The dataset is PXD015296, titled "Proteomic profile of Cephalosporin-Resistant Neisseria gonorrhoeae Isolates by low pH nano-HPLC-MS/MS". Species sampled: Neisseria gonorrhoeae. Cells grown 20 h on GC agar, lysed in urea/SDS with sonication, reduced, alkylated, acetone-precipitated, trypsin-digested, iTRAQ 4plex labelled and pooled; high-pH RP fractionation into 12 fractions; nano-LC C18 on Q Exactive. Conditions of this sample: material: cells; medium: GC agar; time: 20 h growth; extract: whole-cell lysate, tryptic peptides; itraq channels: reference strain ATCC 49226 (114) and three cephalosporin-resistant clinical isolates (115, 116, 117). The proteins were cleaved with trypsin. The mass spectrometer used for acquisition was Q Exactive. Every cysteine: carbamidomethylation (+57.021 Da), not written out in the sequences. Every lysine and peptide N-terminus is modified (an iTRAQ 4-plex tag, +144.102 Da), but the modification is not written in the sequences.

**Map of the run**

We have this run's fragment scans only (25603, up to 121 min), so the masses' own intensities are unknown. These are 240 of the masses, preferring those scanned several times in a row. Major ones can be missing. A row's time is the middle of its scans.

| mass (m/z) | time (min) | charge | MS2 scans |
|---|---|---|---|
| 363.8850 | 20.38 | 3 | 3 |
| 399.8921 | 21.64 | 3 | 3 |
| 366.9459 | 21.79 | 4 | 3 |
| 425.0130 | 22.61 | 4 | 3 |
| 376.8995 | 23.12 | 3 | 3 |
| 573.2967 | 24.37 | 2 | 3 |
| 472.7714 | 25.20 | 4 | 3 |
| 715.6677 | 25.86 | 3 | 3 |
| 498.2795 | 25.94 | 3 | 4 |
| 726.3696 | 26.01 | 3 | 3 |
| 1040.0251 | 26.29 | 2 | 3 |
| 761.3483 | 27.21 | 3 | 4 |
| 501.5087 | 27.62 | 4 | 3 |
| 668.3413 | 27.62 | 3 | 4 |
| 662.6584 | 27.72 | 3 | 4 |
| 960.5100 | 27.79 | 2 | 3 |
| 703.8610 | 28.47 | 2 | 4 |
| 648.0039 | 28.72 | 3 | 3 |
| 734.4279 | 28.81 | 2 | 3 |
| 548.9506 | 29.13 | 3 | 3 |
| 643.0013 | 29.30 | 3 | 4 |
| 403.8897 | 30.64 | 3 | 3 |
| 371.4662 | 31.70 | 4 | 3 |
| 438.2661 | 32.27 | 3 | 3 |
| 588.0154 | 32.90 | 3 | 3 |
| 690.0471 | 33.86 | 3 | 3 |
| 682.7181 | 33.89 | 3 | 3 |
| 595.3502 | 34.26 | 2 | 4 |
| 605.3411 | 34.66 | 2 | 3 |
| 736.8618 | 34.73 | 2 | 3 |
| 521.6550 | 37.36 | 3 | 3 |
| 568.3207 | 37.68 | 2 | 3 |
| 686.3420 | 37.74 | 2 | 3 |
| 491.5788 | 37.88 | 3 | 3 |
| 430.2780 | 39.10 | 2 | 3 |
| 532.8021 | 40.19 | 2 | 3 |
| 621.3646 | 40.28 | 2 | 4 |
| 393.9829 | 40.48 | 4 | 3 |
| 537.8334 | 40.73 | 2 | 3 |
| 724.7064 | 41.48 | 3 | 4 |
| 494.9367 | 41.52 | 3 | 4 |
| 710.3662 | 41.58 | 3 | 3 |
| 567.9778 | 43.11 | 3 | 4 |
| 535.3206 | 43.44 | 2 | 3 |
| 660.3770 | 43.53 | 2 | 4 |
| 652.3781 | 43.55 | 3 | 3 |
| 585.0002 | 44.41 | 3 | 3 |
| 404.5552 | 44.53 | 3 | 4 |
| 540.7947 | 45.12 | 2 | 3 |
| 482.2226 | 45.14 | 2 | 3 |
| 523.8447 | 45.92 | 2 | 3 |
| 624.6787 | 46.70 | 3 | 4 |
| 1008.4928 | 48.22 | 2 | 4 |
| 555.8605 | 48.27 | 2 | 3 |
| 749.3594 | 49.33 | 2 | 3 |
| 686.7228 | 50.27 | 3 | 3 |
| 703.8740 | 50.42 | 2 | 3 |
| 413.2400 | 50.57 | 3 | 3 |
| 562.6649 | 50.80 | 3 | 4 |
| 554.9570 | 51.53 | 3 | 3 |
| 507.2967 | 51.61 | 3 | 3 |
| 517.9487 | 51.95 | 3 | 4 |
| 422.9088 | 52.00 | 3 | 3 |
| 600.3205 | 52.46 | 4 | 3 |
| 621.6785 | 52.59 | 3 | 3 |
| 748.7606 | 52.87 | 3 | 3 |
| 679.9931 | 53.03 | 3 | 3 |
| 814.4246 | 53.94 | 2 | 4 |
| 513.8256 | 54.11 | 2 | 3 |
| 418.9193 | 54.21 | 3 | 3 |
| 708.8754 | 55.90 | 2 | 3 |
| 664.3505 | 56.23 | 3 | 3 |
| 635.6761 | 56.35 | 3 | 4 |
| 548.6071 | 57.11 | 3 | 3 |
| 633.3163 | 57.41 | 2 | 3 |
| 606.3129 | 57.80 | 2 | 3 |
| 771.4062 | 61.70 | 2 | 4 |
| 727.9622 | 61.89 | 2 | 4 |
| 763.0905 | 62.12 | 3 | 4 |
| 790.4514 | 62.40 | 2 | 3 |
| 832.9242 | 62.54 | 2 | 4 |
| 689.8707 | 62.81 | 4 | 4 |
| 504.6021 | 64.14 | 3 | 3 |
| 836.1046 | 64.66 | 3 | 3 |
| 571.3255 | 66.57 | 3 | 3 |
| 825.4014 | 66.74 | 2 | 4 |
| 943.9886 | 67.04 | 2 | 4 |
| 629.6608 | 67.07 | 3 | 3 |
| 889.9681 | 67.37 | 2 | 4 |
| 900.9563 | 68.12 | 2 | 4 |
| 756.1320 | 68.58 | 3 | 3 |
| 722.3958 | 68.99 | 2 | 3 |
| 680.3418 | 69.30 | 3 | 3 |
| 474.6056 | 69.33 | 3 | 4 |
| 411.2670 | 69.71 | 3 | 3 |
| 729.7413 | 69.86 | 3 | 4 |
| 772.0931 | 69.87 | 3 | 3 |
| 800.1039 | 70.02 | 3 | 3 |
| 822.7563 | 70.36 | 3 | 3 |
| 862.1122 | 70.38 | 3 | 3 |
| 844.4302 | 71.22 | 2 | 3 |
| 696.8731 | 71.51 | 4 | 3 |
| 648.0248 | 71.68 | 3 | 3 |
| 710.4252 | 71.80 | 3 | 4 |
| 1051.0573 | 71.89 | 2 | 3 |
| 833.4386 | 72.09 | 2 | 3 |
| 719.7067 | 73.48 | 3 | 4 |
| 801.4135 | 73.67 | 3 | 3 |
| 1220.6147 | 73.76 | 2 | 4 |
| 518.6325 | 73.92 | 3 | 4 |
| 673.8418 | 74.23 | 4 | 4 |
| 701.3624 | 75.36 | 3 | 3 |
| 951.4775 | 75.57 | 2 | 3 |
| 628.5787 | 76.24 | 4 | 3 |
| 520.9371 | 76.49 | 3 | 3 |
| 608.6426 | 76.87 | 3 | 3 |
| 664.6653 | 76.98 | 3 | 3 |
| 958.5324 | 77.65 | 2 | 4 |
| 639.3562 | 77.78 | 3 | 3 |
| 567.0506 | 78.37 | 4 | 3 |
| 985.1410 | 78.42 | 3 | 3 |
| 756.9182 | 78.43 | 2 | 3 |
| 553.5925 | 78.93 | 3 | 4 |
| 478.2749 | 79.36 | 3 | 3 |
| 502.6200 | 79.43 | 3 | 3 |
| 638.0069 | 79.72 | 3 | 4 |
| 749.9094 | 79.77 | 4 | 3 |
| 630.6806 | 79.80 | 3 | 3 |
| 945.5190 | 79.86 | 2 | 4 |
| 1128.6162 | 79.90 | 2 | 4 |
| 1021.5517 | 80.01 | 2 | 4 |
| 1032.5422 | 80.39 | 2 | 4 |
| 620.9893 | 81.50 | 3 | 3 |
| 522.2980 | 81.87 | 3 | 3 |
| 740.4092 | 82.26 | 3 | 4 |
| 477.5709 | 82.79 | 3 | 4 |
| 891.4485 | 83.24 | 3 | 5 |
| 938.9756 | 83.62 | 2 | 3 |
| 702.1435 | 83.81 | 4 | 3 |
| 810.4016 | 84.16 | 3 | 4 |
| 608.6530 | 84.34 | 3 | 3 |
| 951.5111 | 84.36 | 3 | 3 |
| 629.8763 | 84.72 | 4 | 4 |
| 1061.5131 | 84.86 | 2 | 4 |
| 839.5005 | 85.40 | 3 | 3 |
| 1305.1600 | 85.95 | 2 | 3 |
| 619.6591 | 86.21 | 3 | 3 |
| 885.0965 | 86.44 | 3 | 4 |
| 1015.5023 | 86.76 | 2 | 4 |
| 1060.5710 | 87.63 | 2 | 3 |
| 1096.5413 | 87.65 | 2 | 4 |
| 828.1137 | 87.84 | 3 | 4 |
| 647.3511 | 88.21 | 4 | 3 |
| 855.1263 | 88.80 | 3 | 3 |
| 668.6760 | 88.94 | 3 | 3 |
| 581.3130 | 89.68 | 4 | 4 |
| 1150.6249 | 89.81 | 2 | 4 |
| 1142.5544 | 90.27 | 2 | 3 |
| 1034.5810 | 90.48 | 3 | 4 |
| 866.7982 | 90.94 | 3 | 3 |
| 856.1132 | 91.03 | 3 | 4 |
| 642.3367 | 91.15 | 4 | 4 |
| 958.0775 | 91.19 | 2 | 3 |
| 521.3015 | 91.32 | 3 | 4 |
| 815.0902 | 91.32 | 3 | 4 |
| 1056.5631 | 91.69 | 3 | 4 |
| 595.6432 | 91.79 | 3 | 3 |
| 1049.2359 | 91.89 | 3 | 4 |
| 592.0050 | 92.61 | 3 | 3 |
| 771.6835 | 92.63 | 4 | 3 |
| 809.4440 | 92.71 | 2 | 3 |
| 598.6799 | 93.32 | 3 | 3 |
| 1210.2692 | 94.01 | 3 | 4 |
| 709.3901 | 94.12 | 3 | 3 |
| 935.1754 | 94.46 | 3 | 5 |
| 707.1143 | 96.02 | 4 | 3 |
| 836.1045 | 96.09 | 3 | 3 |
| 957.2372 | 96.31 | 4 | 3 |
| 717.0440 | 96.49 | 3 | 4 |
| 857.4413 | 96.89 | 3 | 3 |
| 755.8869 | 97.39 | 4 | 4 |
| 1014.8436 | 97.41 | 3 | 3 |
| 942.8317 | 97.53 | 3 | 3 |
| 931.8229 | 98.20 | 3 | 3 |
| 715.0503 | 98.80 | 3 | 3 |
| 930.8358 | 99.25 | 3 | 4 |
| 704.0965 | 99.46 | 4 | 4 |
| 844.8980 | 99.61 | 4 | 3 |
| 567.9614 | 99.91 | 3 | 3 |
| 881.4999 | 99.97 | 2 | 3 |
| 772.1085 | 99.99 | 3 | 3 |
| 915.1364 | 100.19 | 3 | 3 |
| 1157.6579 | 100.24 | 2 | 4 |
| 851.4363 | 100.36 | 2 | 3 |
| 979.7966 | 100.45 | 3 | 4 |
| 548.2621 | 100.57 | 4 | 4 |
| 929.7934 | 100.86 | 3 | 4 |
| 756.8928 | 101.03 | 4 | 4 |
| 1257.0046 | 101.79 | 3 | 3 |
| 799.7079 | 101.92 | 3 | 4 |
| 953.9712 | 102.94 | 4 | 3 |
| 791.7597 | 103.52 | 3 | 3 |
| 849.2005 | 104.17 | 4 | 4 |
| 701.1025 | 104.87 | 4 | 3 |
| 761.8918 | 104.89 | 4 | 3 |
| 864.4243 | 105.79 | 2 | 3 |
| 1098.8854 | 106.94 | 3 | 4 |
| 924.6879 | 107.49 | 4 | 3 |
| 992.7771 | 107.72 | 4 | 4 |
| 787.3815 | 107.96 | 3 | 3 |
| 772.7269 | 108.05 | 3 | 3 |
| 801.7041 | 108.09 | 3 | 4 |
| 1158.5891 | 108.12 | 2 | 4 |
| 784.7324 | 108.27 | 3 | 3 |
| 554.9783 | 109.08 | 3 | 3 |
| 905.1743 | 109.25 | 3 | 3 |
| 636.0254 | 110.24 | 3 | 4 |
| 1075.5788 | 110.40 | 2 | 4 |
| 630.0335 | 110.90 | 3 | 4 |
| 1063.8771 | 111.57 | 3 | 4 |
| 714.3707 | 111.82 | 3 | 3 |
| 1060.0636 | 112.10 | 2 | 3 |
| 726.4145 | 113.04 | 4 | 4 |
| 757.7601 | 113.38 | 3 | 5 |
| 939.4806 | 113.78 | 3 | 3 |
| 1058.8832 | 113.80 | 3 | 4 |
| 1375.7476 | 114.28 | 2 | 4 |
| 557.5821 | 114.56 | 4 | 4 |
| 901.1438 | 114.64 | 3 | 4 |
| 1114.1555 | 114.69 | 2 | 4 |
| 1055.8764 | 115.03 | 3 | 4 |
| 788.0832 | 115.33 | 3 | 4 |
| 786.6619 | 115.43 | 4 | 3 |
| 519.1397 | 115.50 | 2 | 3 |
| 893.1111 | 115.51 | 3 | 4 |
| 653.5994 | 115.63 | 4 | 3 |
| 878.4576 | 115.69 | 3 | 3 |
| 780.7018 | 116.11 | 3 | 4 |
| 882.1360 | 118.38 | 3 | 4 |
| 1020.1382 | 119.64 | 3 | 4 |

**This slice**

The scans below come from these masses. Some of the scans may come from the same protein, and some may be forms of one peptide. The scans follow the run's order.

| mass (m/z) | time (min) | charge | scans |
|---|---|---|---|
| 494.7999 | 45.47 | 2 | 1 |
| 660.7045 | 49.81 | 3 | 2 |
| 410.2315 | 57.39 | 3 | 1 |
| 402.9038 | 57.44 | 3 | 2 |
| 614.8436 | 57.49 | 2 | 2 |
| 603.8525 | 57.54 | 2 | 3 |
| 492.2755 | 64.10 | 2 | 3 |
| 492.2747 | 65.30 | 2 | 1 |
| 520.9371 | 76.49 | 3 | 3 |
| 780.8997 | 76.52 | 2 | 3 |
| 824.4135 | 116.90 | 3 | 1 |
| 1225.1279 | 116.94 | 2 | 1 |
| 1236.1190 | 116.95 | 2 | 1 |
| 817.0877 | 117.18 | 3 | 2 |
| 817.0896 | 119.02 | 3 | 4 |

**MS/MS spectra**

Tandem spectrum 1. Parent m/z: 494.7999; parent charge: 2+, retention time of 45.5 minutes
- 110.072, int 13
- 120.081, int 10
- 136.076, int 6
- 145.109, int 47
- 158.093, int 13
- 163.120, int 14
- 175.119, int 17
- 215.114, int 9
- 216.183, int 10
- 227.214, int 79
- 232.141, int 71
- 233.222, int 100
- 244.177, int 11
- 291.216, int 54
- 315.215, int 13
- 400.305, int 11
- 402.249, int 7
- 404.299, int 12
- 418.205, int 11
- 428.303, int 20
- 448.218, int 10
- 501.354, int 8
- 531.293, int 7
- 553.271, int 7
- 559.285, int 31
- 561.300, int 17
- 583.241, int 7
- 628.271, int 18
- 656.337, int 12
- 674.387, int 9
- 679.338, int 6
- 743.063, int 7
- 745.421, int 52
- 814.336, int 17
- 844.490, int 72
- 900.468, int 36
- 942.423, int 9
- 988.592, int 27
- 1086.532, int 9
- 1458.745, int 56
Putative peptide: VALLTDGR 0.99
From: Phosphogluconate dehydratase (ilvD_2, A0AB74EB11)
Peak assignments: 175.119 y_1 | 232.141 y_2 | 448.218 y_4 | 561.300 y_5 | 674.387 y_6 | 745.421 y_7 | 244.177 b_1 | 315.215 b_2 | 428.303 b_3 | 158.093 y_1-17 | 215.114 y_2-17 | 216.183 a_1 | 400.305 a_3 | 988.592 prec | 145.109 cleaved tag

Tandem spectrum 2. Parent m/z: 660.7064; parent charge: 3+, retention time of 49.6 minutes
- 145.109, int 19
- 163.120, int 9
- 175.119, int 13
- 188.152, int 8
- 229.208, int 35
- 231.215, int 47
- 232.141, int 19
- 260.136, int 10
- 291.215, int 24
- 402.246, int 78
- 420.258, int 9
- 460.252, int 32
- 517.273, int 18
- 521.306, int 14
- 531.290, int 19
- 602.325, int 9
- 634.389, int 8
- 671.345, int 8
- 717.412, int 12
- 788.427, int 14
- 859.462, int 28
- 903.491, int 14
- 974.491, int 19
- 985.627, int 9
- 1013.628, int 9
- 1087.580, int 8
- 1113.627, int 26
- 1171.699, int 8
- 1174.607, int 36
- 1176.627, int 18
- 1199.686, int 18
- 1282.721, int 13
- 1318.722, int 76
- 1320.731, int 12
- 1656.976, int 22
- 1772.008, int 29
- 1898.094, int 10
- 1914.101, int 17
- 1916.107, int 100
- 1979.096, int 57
Putative peptide: N(deam)GTIKPLGEM(ox)LTEK 0.99
From: Phosphogluconate dehydratase (ilvD_2, A0AB74EB11)
Peak assignments: 291.215 y_1 | 420.258 y_2 | 521.306 y_3 | 634.389 y_4 | 260.136 b_1 | 531.290 b_4 | 402.246 b_5^2+ | 1013.628 b_7 | 1199.686 b_9 | 903.491 y_7-64 | 1113.627 y_9-64 | 1656.976 y_13-64 | 1282.721 b_10-64 | 232.141 a_1 | 985.627 a_7 | 1171.699 a_9 | 145.109 cleaved tag

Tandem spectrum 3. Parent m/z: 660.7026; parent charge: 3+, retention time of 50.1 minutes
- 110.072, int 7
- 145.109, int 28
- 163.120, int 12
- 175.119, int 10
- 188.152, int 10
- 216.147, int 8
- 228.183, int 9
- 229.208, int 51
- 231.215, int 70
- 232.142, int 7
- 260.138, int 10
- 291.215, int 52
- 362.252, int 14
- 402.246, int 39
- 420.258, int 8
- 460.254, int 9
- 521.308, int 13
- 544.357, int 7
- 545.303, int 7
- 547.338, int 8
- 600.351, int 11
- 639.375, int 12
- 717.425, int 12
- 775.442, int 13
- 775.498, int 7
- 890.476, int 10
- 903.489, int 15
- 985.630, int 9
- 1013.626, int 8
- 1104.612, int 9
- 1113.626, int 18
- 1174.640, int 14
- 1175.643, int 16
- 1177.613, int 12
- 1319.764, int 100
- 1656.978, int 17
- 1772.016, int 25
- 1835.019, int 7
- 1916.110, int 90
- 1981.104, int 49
Same precursor as scan 2. Shared peaks include scan 2's b_1, b_5^2+, b_7, y_1, y_2 and y_3.
Putative peptide: N(deam)GTIKPLGEM(ox)LTEK 0.99
From: Phosphogluconate dehydratase (ilvD_2, A0AB74EB11)
Peak assignments: 291.215 y_1 | 420.258 y_2 | 521.308 y_3 | 1177.613 y_9 | 260.138 b_1 | 402.246 b_5^2+ | 1013.626 b_7 | 600.351 b_9^2+ | 717.425 y_5-64 | 903.489 y_7-64 | 1113.626 y_9-64 | 1656.978 y_13-64 | 232.142 a_1 | 985.630 a_7 | 639.375 prec-64^3+ | 145.109 cleaved tag

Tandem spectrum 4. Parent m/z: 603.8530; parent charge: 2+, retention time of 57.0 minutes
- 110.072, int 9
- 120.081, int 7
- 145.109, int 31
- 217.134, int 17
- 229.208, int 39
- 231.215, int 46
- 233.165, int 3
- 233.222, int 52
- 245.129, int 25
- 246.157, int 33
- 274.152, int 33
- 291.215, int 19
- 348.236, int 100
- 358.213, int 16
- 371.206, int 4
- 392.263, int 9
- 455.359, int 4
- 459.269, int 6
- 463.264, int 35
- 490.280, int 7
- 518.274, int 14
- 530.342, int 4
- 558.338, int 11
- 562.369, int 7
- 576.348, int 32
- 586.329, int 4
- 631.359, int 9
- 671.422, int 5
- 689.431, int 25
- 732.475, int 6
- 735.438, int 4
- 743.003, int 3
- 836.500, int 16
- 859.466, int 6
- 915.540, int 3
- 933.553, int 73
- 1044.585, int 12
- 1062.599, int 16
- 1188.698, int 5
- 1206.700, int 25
Putative peptide: EPFLIDGK 0.99
From: Phosphogluconate dehydratase (ilvD_2, A0AB74EB11)
Peak assignments: 291.215 y_1 | 348.236 y_2 | 463.264 y_3 | 576.348 y_4 | 689.431 y_5 | 836.500 y_6 | 933.553 y_7 | 274.152 b_1 | 371.206 b_2 | 518.274 b_3 | 631.359 b_4 | 859.466 b_6 | 558.338 y_4-18 | 671.422 y_5-18 | 915.540 y_7-18 | 246.157 a_1 | 490.280 a_3 | 1206.700 prec | 217.134 internal PF-28 | 245.129 internal PF | 358.213 internal PFL | 120.081 imm(F) | 145.109 cleaved tag

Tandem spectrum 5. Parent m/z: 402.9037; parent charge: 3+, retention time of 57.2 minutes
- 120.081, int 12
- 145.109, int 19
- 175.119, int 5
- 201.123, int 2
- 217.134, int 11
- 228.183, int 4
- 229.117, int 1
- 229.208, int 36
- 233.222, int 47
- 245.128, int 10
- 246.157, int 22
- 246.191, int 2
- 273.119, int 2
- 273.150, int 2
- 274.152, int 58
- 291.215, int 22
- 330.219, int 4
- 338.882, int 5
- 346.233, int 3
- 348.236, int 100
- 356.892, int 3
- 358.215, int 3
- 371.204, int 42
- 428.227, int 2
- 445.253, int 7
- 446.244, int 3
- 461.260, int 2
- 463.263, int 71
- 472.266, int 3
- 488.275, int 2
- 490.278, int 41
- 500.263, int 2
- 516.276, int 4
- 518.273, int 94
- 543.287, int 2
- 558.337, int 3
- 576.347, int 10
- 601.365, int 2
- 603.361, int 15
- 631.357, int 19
The same neutral mass as scan 4, in a different charge state and at about the same time. Recurring here: that scan's b_1, b_2, b_3, b_4, y_1, y_2, y_3 and y_4.
Putative peptide: EPFLIDGK 0.99
From: Phosphogluconate dehydratase (ilvD_2, A0AB74EB11)
Peak assignments: 291.215 y_1 | 348.236 y_2 | 463.263 y_3 | 576.347 y_4 | 274.152 b_1 | 371.204 b_2 | 518.273 b_3 | 631.357 b_4 | 445.253 y_3-18 | 558.337 y_4-18 | 500.263 b_3-18 | 246.157 a_1 | 490.278 a_3 | 603.361 a_4 | 201.123 internal ID-28 | 217.134 internal PF-28 | 229.117 internal ID | 245.128 internal PF | 358.215 internal PFL | 120.081 imm(F) | 145.109 cleaved tag

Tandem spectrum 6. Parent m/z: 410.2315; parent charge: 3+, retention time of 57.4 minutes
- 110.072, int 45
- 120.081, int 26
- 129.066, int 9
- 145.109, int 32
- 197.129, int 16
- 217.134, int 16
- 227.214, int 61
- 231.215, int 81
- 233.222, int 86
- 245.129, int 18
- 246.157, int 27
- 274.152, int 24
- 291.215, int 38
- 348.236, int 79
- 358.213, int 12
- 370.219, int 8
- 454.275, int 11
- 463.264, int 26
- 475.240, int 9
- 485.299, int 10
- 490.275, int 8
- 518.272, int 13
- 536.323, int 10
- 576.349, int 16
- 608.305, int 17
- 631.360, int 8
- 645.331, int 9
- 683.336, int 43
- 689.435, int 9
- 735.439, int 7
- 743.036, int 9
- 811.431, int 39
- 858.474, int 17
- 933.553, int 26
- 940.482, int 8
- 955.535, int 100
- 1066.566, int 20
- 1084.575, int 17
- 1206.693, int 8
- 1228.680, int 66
Against scan 4, the neutral mass is about 21.98 Da heavier. The peaks in common include that scan's b_1, b_3, b_4, y_1 and y_2. Shifted by that mass: scan 4's y_6 to 858.474, y_7 to 955.535.
Putative peptide: EPFLIDGK plus a sodium ion in place of a proton (+21.982 Da), site not determined 0.90
From: Phosphogluconate dehydratase (ilvD_2, A0AB74EB11)
Peak assignments: 291.215 y_1 | 348.236 y_2 | 858.474 y_6 | 955.535 y_7 | 274.152 b_1 | 518.272 b_3 | 631.360 b_4 | 246.157 a_1 | 490.275 a_3 | 1228.680 prec | 358.213 internal PFL | 608.305 internal PFLID(na) | 120.081 imm(F) | 145.109 cleaved tag

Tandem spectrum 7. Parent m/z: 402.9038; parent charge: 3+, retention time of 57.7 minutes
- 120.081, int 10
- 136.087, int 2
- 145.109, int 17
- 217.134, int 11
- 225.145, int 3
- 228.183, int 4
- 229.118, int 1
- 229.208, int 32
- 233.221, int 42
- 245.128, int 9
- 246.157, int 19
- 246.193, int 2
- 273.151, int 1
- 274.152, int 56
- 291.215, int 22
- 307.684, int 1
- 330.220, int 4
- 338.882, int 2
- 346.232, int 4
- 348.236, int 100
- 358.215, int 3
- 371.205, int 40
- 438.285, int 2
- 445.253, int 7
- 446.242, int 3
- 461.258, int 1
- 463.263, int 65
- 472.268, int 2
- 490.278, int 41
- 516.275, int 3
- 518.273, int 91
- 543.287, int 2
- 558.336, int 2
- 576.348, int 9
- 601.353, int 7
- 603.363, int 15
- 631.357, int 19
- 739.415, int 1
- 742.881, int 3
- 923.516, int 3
Same precursor as scan 5. Recurring here: that scan's b_1, b_2, b_3, b_4, y_1, y_2, y_3 and y_4.
Putative peptide: EPFLIDGK 0.99
From: Phosphogluconate dehydratase (ilvD_2, A0AB74EB11)
Peak assignments: 291.215 y_1 | 348.236 y_2 | 463.263 y_3 | 576.348 y_4 | 274.152 b_1 | 371.205 b_2 | 518.273 b_3 | 631.357 b_4 | 445.253 y_3-18 | 558.336 y_4-18 | 246.157 a_1 | 490.278 a_3 | 603.363 a_4 | 217.134 internal PF-28 | 229.118 internal ID | 245.128 internal PF | 358.215 internal PFL | 120.081 imm(F) | 145.109 cleaved tag

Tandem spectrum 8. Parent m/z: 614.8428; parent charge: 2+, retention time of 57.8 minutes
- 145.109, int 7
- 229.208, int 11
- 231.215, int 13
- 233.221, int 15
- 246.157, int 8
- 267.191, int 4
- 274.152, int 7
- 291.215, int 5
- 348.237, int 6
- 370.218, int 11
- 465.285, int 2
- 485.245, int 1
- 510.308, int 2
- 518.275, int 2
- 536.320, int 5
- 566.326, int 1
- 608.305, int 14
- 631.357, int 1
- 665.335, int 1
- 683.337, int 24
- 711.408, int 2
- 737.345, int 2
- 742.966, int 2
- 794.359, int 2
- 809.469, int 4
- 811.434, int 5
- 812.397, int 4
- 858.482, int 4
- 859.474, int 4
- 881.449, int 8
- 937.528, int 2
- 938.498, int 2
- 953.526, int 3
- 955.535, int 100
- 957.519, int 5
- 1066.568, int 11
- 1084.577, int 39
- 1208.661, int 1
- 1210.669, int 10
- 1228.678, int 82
The same neutral mass as scan 6, at another charge and at about the same time. Shared peaks include that scan's b_1, b_3, b_4, y_1, y_2, y_6 and y_7.
Putative peptide: EPFLIDGK + a sodium ion in place of a proton (+21.982 Da) (site open) 0.90
From: Phosphogluconate dehydratase (ilvD_2, A0AB74EB11)
Peak assignments: 291.215 y_1 | 348.237 y_2 | 485.245 y_3 | 711.408 y_5 | 858.482 y_6 | 955.535 y_7 | 274.152 b_1 | 518.275 b_3 | 631.357 b_4 | 881.449 b_6 | 937.528 y_7-18 | 246.157 a_1 | 1228.678 prec | 608.305 internal PFLID(na) | 145.109 cleaved tag

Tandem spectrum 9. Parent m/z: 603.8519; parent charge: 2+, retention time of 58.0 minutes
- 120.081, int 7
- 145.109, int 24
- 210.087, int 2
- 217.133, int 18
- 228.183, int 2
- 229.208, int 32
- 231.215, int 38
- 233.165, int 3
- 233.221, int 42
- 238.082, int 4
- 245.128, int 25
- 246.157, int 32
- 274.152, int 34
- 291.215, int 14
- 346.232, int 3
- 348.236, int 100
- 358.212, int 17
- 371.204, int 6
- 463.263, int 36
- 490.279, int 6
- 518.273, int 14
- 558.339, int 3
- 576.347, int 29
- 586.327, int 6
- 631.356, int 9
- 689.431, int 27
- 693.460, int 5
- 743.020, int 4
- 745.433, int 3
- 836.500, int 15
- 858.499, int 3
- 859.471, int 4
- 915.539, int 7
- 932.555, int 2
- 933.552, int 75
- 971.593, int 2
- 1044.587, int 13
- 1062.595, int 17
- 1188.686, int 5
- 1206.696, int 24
The same neutral mass as scan 5, at another charge. Shared peaks include scan 5's b_1, b_2, b_3, b_4, y_1, y_2, y_3 and y_4.
Putative peptide: EPFLIDGK 0.99
From: Phosphogluconate dehydratase (ilvD_2, A0AB74EB11)
Peak assignments: 291.215 y_1 | 348.236 y_2 | 463.263 y_3 | 576.347 y_4 | 689.431 y_5 | 836.500 y_6 | 933.552 y_7 | 274.152 b_1 | 371.204 b_2 | 518.273 b_3 | 631.356 b_4 | 859.471 b_6 | 558.339 y_4-18 | 915.539 y_7-18 | 246.157 a_1 | 490.279 a_3 | 1206.696 prec | 217.133 internal PF-28 | 245.128 internal PF | 358.212 internal PFL | 586.327 internal PFLID | 120.081 imm(F) | 145.109 cleaved tag

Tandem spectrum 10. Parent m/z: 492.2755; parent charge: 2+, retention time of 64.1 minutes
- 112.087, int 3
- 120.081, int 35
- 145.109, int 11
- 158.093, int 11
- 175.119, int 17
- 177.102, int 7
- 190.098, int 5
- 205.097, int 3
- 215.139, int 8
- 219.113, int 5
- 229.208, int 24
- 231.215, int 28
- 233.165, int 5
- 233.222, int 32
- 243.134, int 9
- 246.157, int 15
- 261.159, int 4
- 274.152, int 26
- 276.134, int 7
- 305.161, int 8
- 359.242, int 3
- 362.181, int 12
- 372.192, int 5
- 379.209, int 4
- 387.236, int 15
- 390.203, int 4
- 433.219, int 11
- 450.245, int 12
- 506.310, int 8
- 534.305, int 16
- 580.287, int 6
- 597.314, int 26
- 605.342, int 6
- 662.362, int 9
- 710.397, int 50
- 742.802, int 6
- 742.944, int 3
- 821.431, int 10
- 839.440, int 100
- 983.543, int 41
Putative peptide: ELFAGFR 0.99
From: Phosphogluconate dehydratase (ilvD_2, A0AB74EB11)
Peak assignments: 175.119 y_1 | 379.209 y_3 | 450.245 y_4 | 597.314 y_5 | 710.397 y_6 | 274.152 b_1 | 387.236 b_2 | 534.305 b_3 | 605.342 b_4 | 662.362 b_5 | 158.093 y_1-17 | 305.161 y_2-17 | 362.181 y_3-17 | 433.219 y_4-17 | 580.287 y_5-17 | 246.157 a_1 | 359.242 a_2 | 506.310 a_3 | 983.543 prec | 177.102 internal GF-28 | 205.097 internal GF | 219.113 internal FA | 233.165 internal LF-28 | 261.159 internal LF | 276.134 internal FAG | 112.087 imm(R-17) | 120.081 imm(F) | 145.109 cleaved tag

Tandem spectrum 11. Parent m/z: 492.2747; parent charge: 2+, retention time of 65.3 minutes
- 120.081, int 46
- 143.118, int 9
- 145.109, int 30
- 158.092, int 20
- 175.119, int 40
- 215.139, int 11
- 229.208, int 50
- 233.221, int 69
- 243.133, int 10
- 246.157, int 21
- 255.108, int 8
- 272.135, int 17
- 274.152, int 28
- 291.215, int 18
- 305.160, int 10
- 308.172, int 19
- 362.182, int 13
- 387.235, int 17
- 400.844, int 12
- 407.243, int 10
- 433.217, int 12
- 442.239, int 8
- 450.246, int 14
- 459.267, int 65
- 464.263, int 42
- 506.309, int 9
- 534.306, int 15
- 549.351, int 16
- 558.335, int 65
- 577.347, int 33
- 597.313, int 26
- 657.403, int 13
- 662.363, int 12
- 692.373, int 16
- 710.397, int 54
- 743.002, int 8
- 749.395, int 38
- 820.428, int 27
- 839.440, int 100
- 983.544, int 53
Same precursor as scan 10. Shared peaks include that scan's b_1, b_2, b_3, b_5, y_1, y_4, y_5 and y_6.
Putative peptide: ELFAGFR 0.99
From: Phosphogluconate dehydratase (ilvD_2, A0AB74EB11)
Peak assignments: 175.119 y_1 | 450.246 y_4 | 597.313 y_5 | 710.397 y_6 | 274.152 b_1 | 387.235 b_2 | 534.306 b_3 | 662.363 b_5 | 158.092 y_1-17 | 305.160 y_2-17 | 362.182 y_3-17 | 433.217 y_4-17 | 246.157 a_1 | 506.309 a_3 | 983.544 prec | 120.081 imm(F) | 145.109 cleaved tag

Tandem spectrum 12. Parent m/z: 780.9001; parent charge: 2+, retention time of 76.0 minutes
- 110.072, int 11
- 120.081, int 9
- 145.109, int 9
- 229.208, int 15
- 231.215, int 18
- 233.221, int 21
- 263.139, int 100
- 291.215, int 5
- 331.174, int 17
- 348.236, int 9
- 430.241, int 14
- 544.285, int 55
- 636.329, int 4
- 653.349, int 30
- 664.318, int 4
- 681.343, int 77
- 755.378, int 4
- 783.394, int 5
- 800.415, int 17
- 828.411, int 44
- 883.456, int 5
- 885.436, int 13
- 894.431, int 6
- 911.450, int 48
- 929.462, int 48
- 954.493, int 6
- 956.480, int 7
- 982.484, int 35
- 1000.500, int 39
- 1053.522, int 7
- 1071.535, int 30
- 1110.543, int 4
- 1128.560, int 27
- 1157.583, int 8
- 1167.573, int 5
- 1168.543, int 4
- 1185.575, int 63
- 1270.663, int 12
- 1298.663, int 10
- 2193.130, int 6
Putative peptide: ADVNHFTAAGGLPF 0.99
From: Phosphogluconate dehydratase (ilvD_2, A0AB74EB11)
Peak assignments: 263.139 y_2 | 331.174 b_2 | 430.241 b_3 | 544.285 b_4 | 681.343 b_5 | 828.411 b_6 | 929.462 b_7 | 1000.500 b_8 | 1071.535 b_9 | 1128.560 b_10 | 1185.575 b_11 | 1298.663 b_12 | 664.318 b_5-17 | 911.450 b_7-18 | 982.484 b_8-18 | 1053.522 b_9-18 | 1110.543 b_10-18 | 1167.573 b_11-18 | 1168.543 b_11-17 | 653.349 a_5 | 800.415 a_6 | 1157.583 a_11 | 1270.663 a_12 | 110.072 imm(H) | 120.081 imm(F) | 145.109 cleaved tag

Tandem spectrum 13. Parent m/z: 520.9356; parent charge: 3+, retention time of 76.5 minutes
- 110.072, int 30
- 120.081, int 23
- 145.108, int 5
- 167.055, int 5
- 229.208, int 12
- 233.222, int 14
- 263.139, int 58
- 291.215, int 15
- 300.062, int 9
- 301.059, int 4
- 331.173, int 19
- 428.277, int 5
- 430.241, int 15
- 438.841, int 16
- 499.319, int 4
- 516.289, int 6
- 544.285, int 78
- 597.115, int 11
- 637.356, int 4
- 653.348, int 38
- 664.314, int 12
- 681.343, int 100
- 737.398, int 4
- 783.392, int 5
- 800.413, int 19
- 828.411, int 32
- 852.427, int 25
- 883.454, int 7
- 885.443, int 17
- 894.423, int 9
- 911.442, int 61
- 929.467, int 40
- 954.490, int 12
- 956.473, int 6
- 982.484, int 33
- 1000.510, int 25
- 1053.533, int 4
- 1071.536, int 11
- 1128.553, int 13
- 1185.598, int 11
The same neutral mass as scan 12, in a different charge state and at about the same time. The peaks in common include scan 12's b_3, b_4, b_5, b_6, b_7, b_9, b_10 and y_2.
Putative peptide: ADVNHFTAAGGLPF 0.99
From: Phosphogluconate dehydratase (ilvD_2, A0AB74EB11)
Peak assignments: 263.139 y_2 | 331.173 b_2 | 430.241 b_3 | 544.285 b_4 | 681.343 b_5 | 828.411 b_6 | 929.467 b_7 | 1071.536 b_9 | 1128.553 b_10 | 664.314 b_5-17 | 911.442 b_7-18 | 982.484 b_8-18 | 516.289 a_4 | 653.348 a_5 | 800.413 a_6 | 110.072 imm(H) | 120.081 imm(F) | 145.108 cleaved tag

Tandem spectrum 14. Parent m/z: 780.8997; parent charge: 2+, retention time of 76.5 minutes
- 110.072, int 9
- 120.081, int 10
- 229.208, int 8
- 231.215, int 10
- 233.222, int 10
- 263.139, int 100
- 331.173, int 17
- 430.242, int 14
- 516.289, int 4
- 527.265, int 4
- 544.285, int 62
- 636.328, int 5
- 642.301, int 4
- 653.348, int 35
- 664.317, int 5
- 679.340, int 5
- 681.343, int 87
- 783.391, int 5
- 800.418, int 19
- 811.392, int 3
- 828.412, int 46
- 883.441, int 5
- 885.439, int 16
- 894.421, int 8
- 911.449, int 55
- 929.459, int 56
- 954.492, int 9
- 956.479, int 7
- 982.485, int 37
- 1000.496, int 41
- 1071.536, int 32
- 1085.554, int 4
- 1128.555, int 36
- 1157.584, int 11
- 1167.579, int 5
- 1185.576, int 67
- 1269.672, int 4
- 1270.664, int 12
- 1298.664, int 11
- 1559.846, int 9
Same neutral mass as scan 13, in a different charge state and at about the same time. Recurring here: that scan's b_3, b_4, b_5, b_6, b_7, b_9, b_10 and y_2.
Putative peptide: ADVNHFTAAGGLPF 0.99
From: Phosphogluconate dehydratase (ilvD_2, A0AB74EB11)
Peak assignments: 263.139 y_2 | 331.173 b_2 | 430.242 b_3 | 544.285 b_4 | 681.343 b_5 | 828.412 b_6 | 929.459 b_7 | 1000.496 b_8 | 1071.536 b_9 | 1128.555 b_10 | 1185.576 b_11 | 1298.664 b_12 | 664.317 b_5-17 | 811.392 b_6-17 | 911.449 b_7-18 | 982.485 b_8-18 | 516.289 a_4 | 653.348 a_5 | 800.418 a_6 | 1157.584 a_11 | 1270.664 a_12 | 110.072 imm(H) | 120.081 imm(F)

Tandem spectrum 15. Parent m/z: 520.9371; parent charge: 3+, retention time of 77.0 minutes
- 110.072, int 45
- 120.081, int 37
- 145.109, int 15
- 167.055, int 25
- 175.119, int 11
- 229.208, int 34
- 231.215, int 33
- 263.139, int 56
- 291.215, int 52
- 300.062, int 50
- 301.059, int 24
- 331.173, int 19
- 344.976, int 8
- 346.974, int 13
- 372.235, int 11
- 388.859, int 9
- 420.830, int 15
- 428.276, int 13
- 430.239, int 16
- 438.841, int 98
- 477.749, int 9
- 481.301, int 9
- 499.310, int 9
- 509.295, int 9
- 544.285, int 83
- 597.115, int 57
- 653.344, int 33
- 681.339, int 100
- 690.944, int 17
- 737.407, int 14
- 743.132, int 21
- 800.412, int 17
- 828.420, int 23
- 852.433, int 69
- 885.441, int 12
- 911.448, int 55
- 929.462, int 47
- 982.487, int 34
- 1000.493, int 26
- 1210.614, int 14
The same neutral mass as scan 12, at another charge. Recurring here: scan 12's b_2, b_3, b_4, b_5, b_6, b_7, b_8 and y_2.
Putative peptide: ADVNHFTAAGGLPF 0.99
From: Phosphogluconate dehydratase (ilvD_2, A0AB74EB11)
Peak assignments: 263.139 y_2 | 331.173 b_2 | 430.239 b_3 | 544.285 b_4 | 681.339 b_5 | 828.420 b_6 | 929.462 b_7 | 1000.493 b_8 | 911.448 b_7-18 | 982.487 b_8-18 | 653.344 a_5 | 800.412 a_6 | 110.072 imm(H) | 120.081 imm(F) | 145.109 cleaved tag

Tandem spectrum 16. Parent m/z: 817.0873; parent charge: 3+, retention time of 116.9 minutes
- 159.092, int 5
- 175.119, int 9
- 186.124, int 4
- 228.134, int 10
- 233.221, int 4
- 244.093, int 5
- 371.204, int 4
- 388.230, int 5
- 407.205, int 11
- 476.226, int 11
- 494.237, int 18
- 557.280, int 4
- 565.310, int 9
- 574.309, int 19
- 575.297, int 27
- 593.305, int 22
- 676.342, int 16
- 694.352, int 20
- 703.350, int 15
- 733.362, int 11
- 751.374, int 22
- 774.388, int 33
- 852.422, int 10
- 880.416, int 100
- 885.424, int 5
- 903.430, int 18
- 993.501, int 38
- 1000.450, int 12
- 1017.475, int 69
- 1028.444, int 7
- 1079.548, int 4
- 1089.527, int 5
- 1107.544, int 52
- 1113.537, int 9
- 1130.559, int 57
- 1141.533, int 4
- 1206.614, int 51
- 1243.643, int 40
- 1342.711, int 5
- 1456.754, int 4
Putative peptide: FDSVTGELNVLINEAEWNVR 0.99
From: Phosphogluconate dehydratase (ilvD_2, A0AB74EB11)
Peak assignments: 175.119 y_1 | 388.230 y_3 | 574.309 y_4 | 703.350 y_5 | 774.388 y_6 | 903.430 y_7 | 1017.475 y_8 | 1130.559 y_9 | 1243.643 y_10 | 1342.711 y_11 | 1456.754 y_12 | 1079.548 y_19^2+ | 407.205 b_2 | 494.237 b_3 | 593.305 b_4 | 694.352 b_5 | 751.374 b_6 | 880.416 b_7 | 993.501 b_8 | 1107.544 b_9 | 1206.614 b_10 | 371.204 y_3-17 | 557.280 y_4-17 | 885.424 y_7-18 | 1000.450 y_8-17 | 1113.537 y_9-17 | 476.226 b_3-18 | 575.297 b_4-18 | 676.342 b_5-18 | 733.362 b_6-18 | 1089.527 b_9-18 | 565.310 a_4 | 852.422 a_7 | 228.134 internal LN | 244.093 internal NE | 159.092 imm(W)

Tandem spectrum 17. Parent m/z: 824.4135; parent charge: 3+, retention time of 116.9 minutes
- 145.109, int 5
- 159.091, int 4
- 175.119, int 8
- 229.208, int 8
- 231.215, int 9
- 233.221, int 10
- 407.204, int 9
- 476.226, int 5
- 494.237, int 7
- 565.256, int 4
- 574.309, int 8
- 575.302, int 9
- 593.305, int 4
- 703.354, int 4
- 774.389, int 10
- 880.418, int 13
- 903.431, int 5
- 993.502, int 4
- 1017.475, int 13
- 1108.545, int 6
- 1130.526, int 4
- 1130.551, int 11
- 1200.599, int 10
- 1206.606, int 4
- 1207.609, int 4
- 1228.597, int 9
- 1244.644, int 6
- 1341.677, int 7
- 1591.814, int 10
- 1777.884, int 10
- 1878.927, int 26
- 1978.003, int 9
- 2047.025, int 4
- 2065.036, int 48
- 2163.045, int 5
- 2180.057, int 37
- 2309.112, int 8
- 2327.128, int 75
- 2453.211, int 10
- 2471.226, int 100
Putative peptide: none found

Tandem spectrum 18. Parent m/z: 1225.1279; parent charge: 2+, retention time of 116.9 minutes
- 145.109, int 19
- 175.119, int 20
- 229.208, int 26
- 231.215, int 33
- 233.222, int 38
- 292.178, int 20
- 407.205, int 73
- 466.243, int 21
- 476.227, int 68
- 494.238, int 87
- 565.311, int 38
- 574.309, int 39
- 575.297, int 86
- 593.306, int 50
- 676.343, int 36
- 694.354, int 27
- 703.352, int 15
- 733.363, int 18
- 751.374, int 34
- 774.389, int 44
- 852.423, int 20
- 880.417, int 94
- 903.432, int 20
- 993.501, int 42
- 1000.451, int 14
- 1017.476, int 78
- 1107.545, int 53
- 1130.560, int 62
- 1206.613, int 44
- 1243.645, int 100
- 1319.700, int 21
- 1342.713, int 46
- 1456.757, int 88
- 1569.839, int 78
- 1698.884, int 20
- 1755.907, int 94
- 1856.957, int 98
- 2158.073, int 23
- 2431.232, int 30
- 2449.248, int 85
Same neutral mass as scan 16, in a different charge state and at about the same time. The peaks in common include that scan's y_5, y_6, y_7, y_8, y_9, y_10, y_11 and y_12.
Putative peptide: FDSVTGELNVLINEAEWNVR 0.99
From: Phosphogluconate dehydratase (ilvD_2, A0AB74EB11)
Peak assignments: 175.119 y_1 | 574.309 y_4 | 703.352 y_5 | 774.389 y_6 | 903.432 y_7 | 1017.476 y_8 | 1130.560 y_9 | 1243.645 y_10 | 1342.713 y_11 | 1456.757 y_12 | 1569.839 y_13 | 1698.884 y_14 | 1755.907 y_15 | 1856.957 y_16 | 2158.073 y_19 | 292.178 b_1 | 407.205 b_2 | 494.238 b_3 | 593.306 b_4 | 694.354 b_5 | 751.374 b_6 | 880.417 b_7 | 993.501 b_8 | 1107.545 b_9 | 1206.613 b_10 | 1319.700 b_11 | 1000.451 y_8-17 | 476.227 b_3-18 | 575.297 b_4-18 | 676.343 b_5-18 | 733.363 b_6-18 | 466.243 a_3 | 565.311 a_4 | 852.423 a_7 | 2449.248 prec | 145.109 cleaved tag

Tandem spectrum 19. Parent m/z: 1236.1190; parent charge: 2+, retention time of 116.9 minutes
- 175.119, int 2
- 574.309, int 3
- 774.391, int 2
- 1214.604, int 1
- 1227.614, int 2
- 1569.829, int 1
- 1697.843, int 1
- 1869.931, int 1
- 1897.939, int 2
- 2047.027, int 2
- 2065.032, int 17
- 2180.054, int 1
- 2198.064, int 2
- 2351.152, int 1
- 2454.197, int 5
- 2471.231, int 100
Putative peptide: FDSVTGELNVLINEAEWNVR and a sodium ion in place of a proton (+21.982 Da), position not fixed by the fragments 0.40
From: Phosphogluconate dehydratase (ilvD_2, A0AB74EB11), if the peptide is right
Peak assignments: 175.119 y_1 | 574.309 y_4 | 774.391 y_6 | 1569.829 y_13 | 2065.032 y_18 | 2180.054 y_19 | 1697.843 b_14 | 1897.939 b_16 | 2198.064 b_18 | 2047.027 y_18-18 | 1869.931 a_16 | 1227.614 prec-17^2+ | 2471.231 prec

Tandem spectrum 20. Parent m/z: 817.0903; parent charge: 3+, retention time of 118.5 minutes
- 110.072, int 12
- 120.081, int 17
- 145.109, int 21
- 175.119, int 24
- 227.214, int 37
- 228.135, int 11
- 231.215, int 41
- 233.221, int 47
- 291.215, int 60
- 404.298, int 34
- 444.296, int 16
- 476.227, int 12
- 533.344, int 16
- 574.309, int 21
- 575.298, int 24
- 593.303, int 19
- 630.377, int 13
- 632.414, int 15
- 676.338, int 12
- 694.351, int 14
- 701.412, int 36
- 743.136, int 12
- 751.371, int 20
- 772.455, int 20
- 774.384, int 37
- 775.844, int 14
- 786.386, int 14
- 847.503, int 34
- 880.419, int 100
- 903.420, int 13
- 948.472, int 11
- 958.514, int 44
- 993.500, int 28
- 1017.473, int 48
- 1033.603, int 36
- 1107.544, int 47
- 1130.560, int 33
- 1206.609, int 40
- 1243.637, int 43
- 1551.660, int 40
Same neutral mass as scan 18, in a different charge state, but 2 min later. Shared peaks include scan 18's b_10, y_1, y_4, y_6, y_7, y_8, y_9 and y_10.
Putative peptide: FDSVTGELNVLINEAEWNVR 0.99
From: Phosphogluconate dehydratase (ilvD_2, A0AB74EB11)
Peak assignments: 175.119 y_1 | 574.309 y_4 | 774.384 y_6 | 903.420 y_7 | 1017.473 y_8 | 1130.560 y_9 | 1243.637 y_10 | 593.303 b_4 | 694.351 b_5 | 751.371 b_6 | 880.419 b_7 | 993.500 b_8 | 1107.544 b_9 | 1206.609 b_10 | 476.227 b_3-18 | 575.298 b_4-18 | 676.338 b_5-18 | 228.135 internal LN | 120.081 imm(F) | 145.109 cleaved tag
Probable co-eluting peptide: VVTWAAEGLENVSVSQVELK, charge 3, m/z 816.11; its peaks: 291.215 y_1 | 404.298 y_2 | 533.344 y_3 | 701.412 b_5 | 847.503 y_6 | 958.514 b_8 | 1033.603 y_8

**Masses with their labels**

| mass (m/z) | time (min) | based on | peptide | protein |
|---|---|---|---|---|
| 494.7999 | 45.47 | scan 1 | VALLTDGR | Phosphogluconate dehydratase (A0AB74EB11) |
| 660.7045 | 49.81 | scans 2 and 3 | N(deam)GTIKPLGEM(ox)LTEK | Phosphogluconate dehydratase (A0AB74EB11) |
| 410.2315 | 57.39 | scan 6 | EPFLIDGK, carrying a sodium ion in place of a proton (+21.982 Da) at an undetermined site | Phosphogluconate dehydratase (A0AB74EB11) |
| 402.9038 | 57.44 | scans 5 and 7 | EPFLIDGK | Phosphogluconate dehydratase (A0AB74EB11) |
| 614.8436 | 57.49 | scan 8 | EPFLIDGK plus a sodium ion in place of a proton (+21.982 Da), site not determined | Phosphogluconate dehydratase (A0AB74EB11) |
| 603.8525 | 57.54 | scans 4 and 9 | EPFLIDGK | Phosphogluconate dehydratase (A0AB74EB11) |
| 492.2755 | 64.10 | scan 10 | ELFAGFR | Phosphogluconate dehydratase (A0AB74EB11) |
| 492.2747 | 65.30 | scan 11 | ELFAGFR | Phosphogluconate dehydratase (A0AB74EB11) |
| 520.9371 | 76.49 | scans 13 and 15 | ADVNHFTAAGGLPF | Phosphogluconate dehydratase (A0AB74EB11) |
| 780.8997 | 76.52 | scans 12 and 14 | ADVNHFTAAGGLPF | Phosphogluconate dehydratase (A0AB74EB11) |
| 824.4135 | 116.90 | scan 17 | no label | - |
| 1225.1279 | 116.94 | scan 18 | FDSVTGELNVLINEAEWNVR | Phosphogluconate dehydratase (A0AB74EB11) |
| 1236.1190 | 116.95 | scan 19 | FDSVTGELNVLINEAEWNVR with a sodium ion in place of a proton (+21.982 Da); the site is not settled (only a guess) | Phosphogluconate dehydratase (A0AB74EB11), if the peptide is right |
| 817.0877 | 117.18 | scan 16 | FDSVTGELNVLINEAEWNVR | Phosphogluconate dehydratase (A0AB74EB11) |
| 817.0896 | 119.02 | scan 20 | FDSVTGELNVLINEAEWNVR | Phosphogluconate dehydratase (A0AB74EB11) |

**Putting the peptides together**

- Scans 1, 2, 3, 4, 5, 6, 7, 8, 9, 10, 11, 12, 13, 14, 15, 16, 18 and 20: 6 peptides of Phosphogluconate dehydratase (ilvD_2, A0AB74EB11). These scans cover residues 277-290, 347-360, 389-396, 509-516, 551-570 and 587-593 of its 611 residues. Scan 19 may belong here too.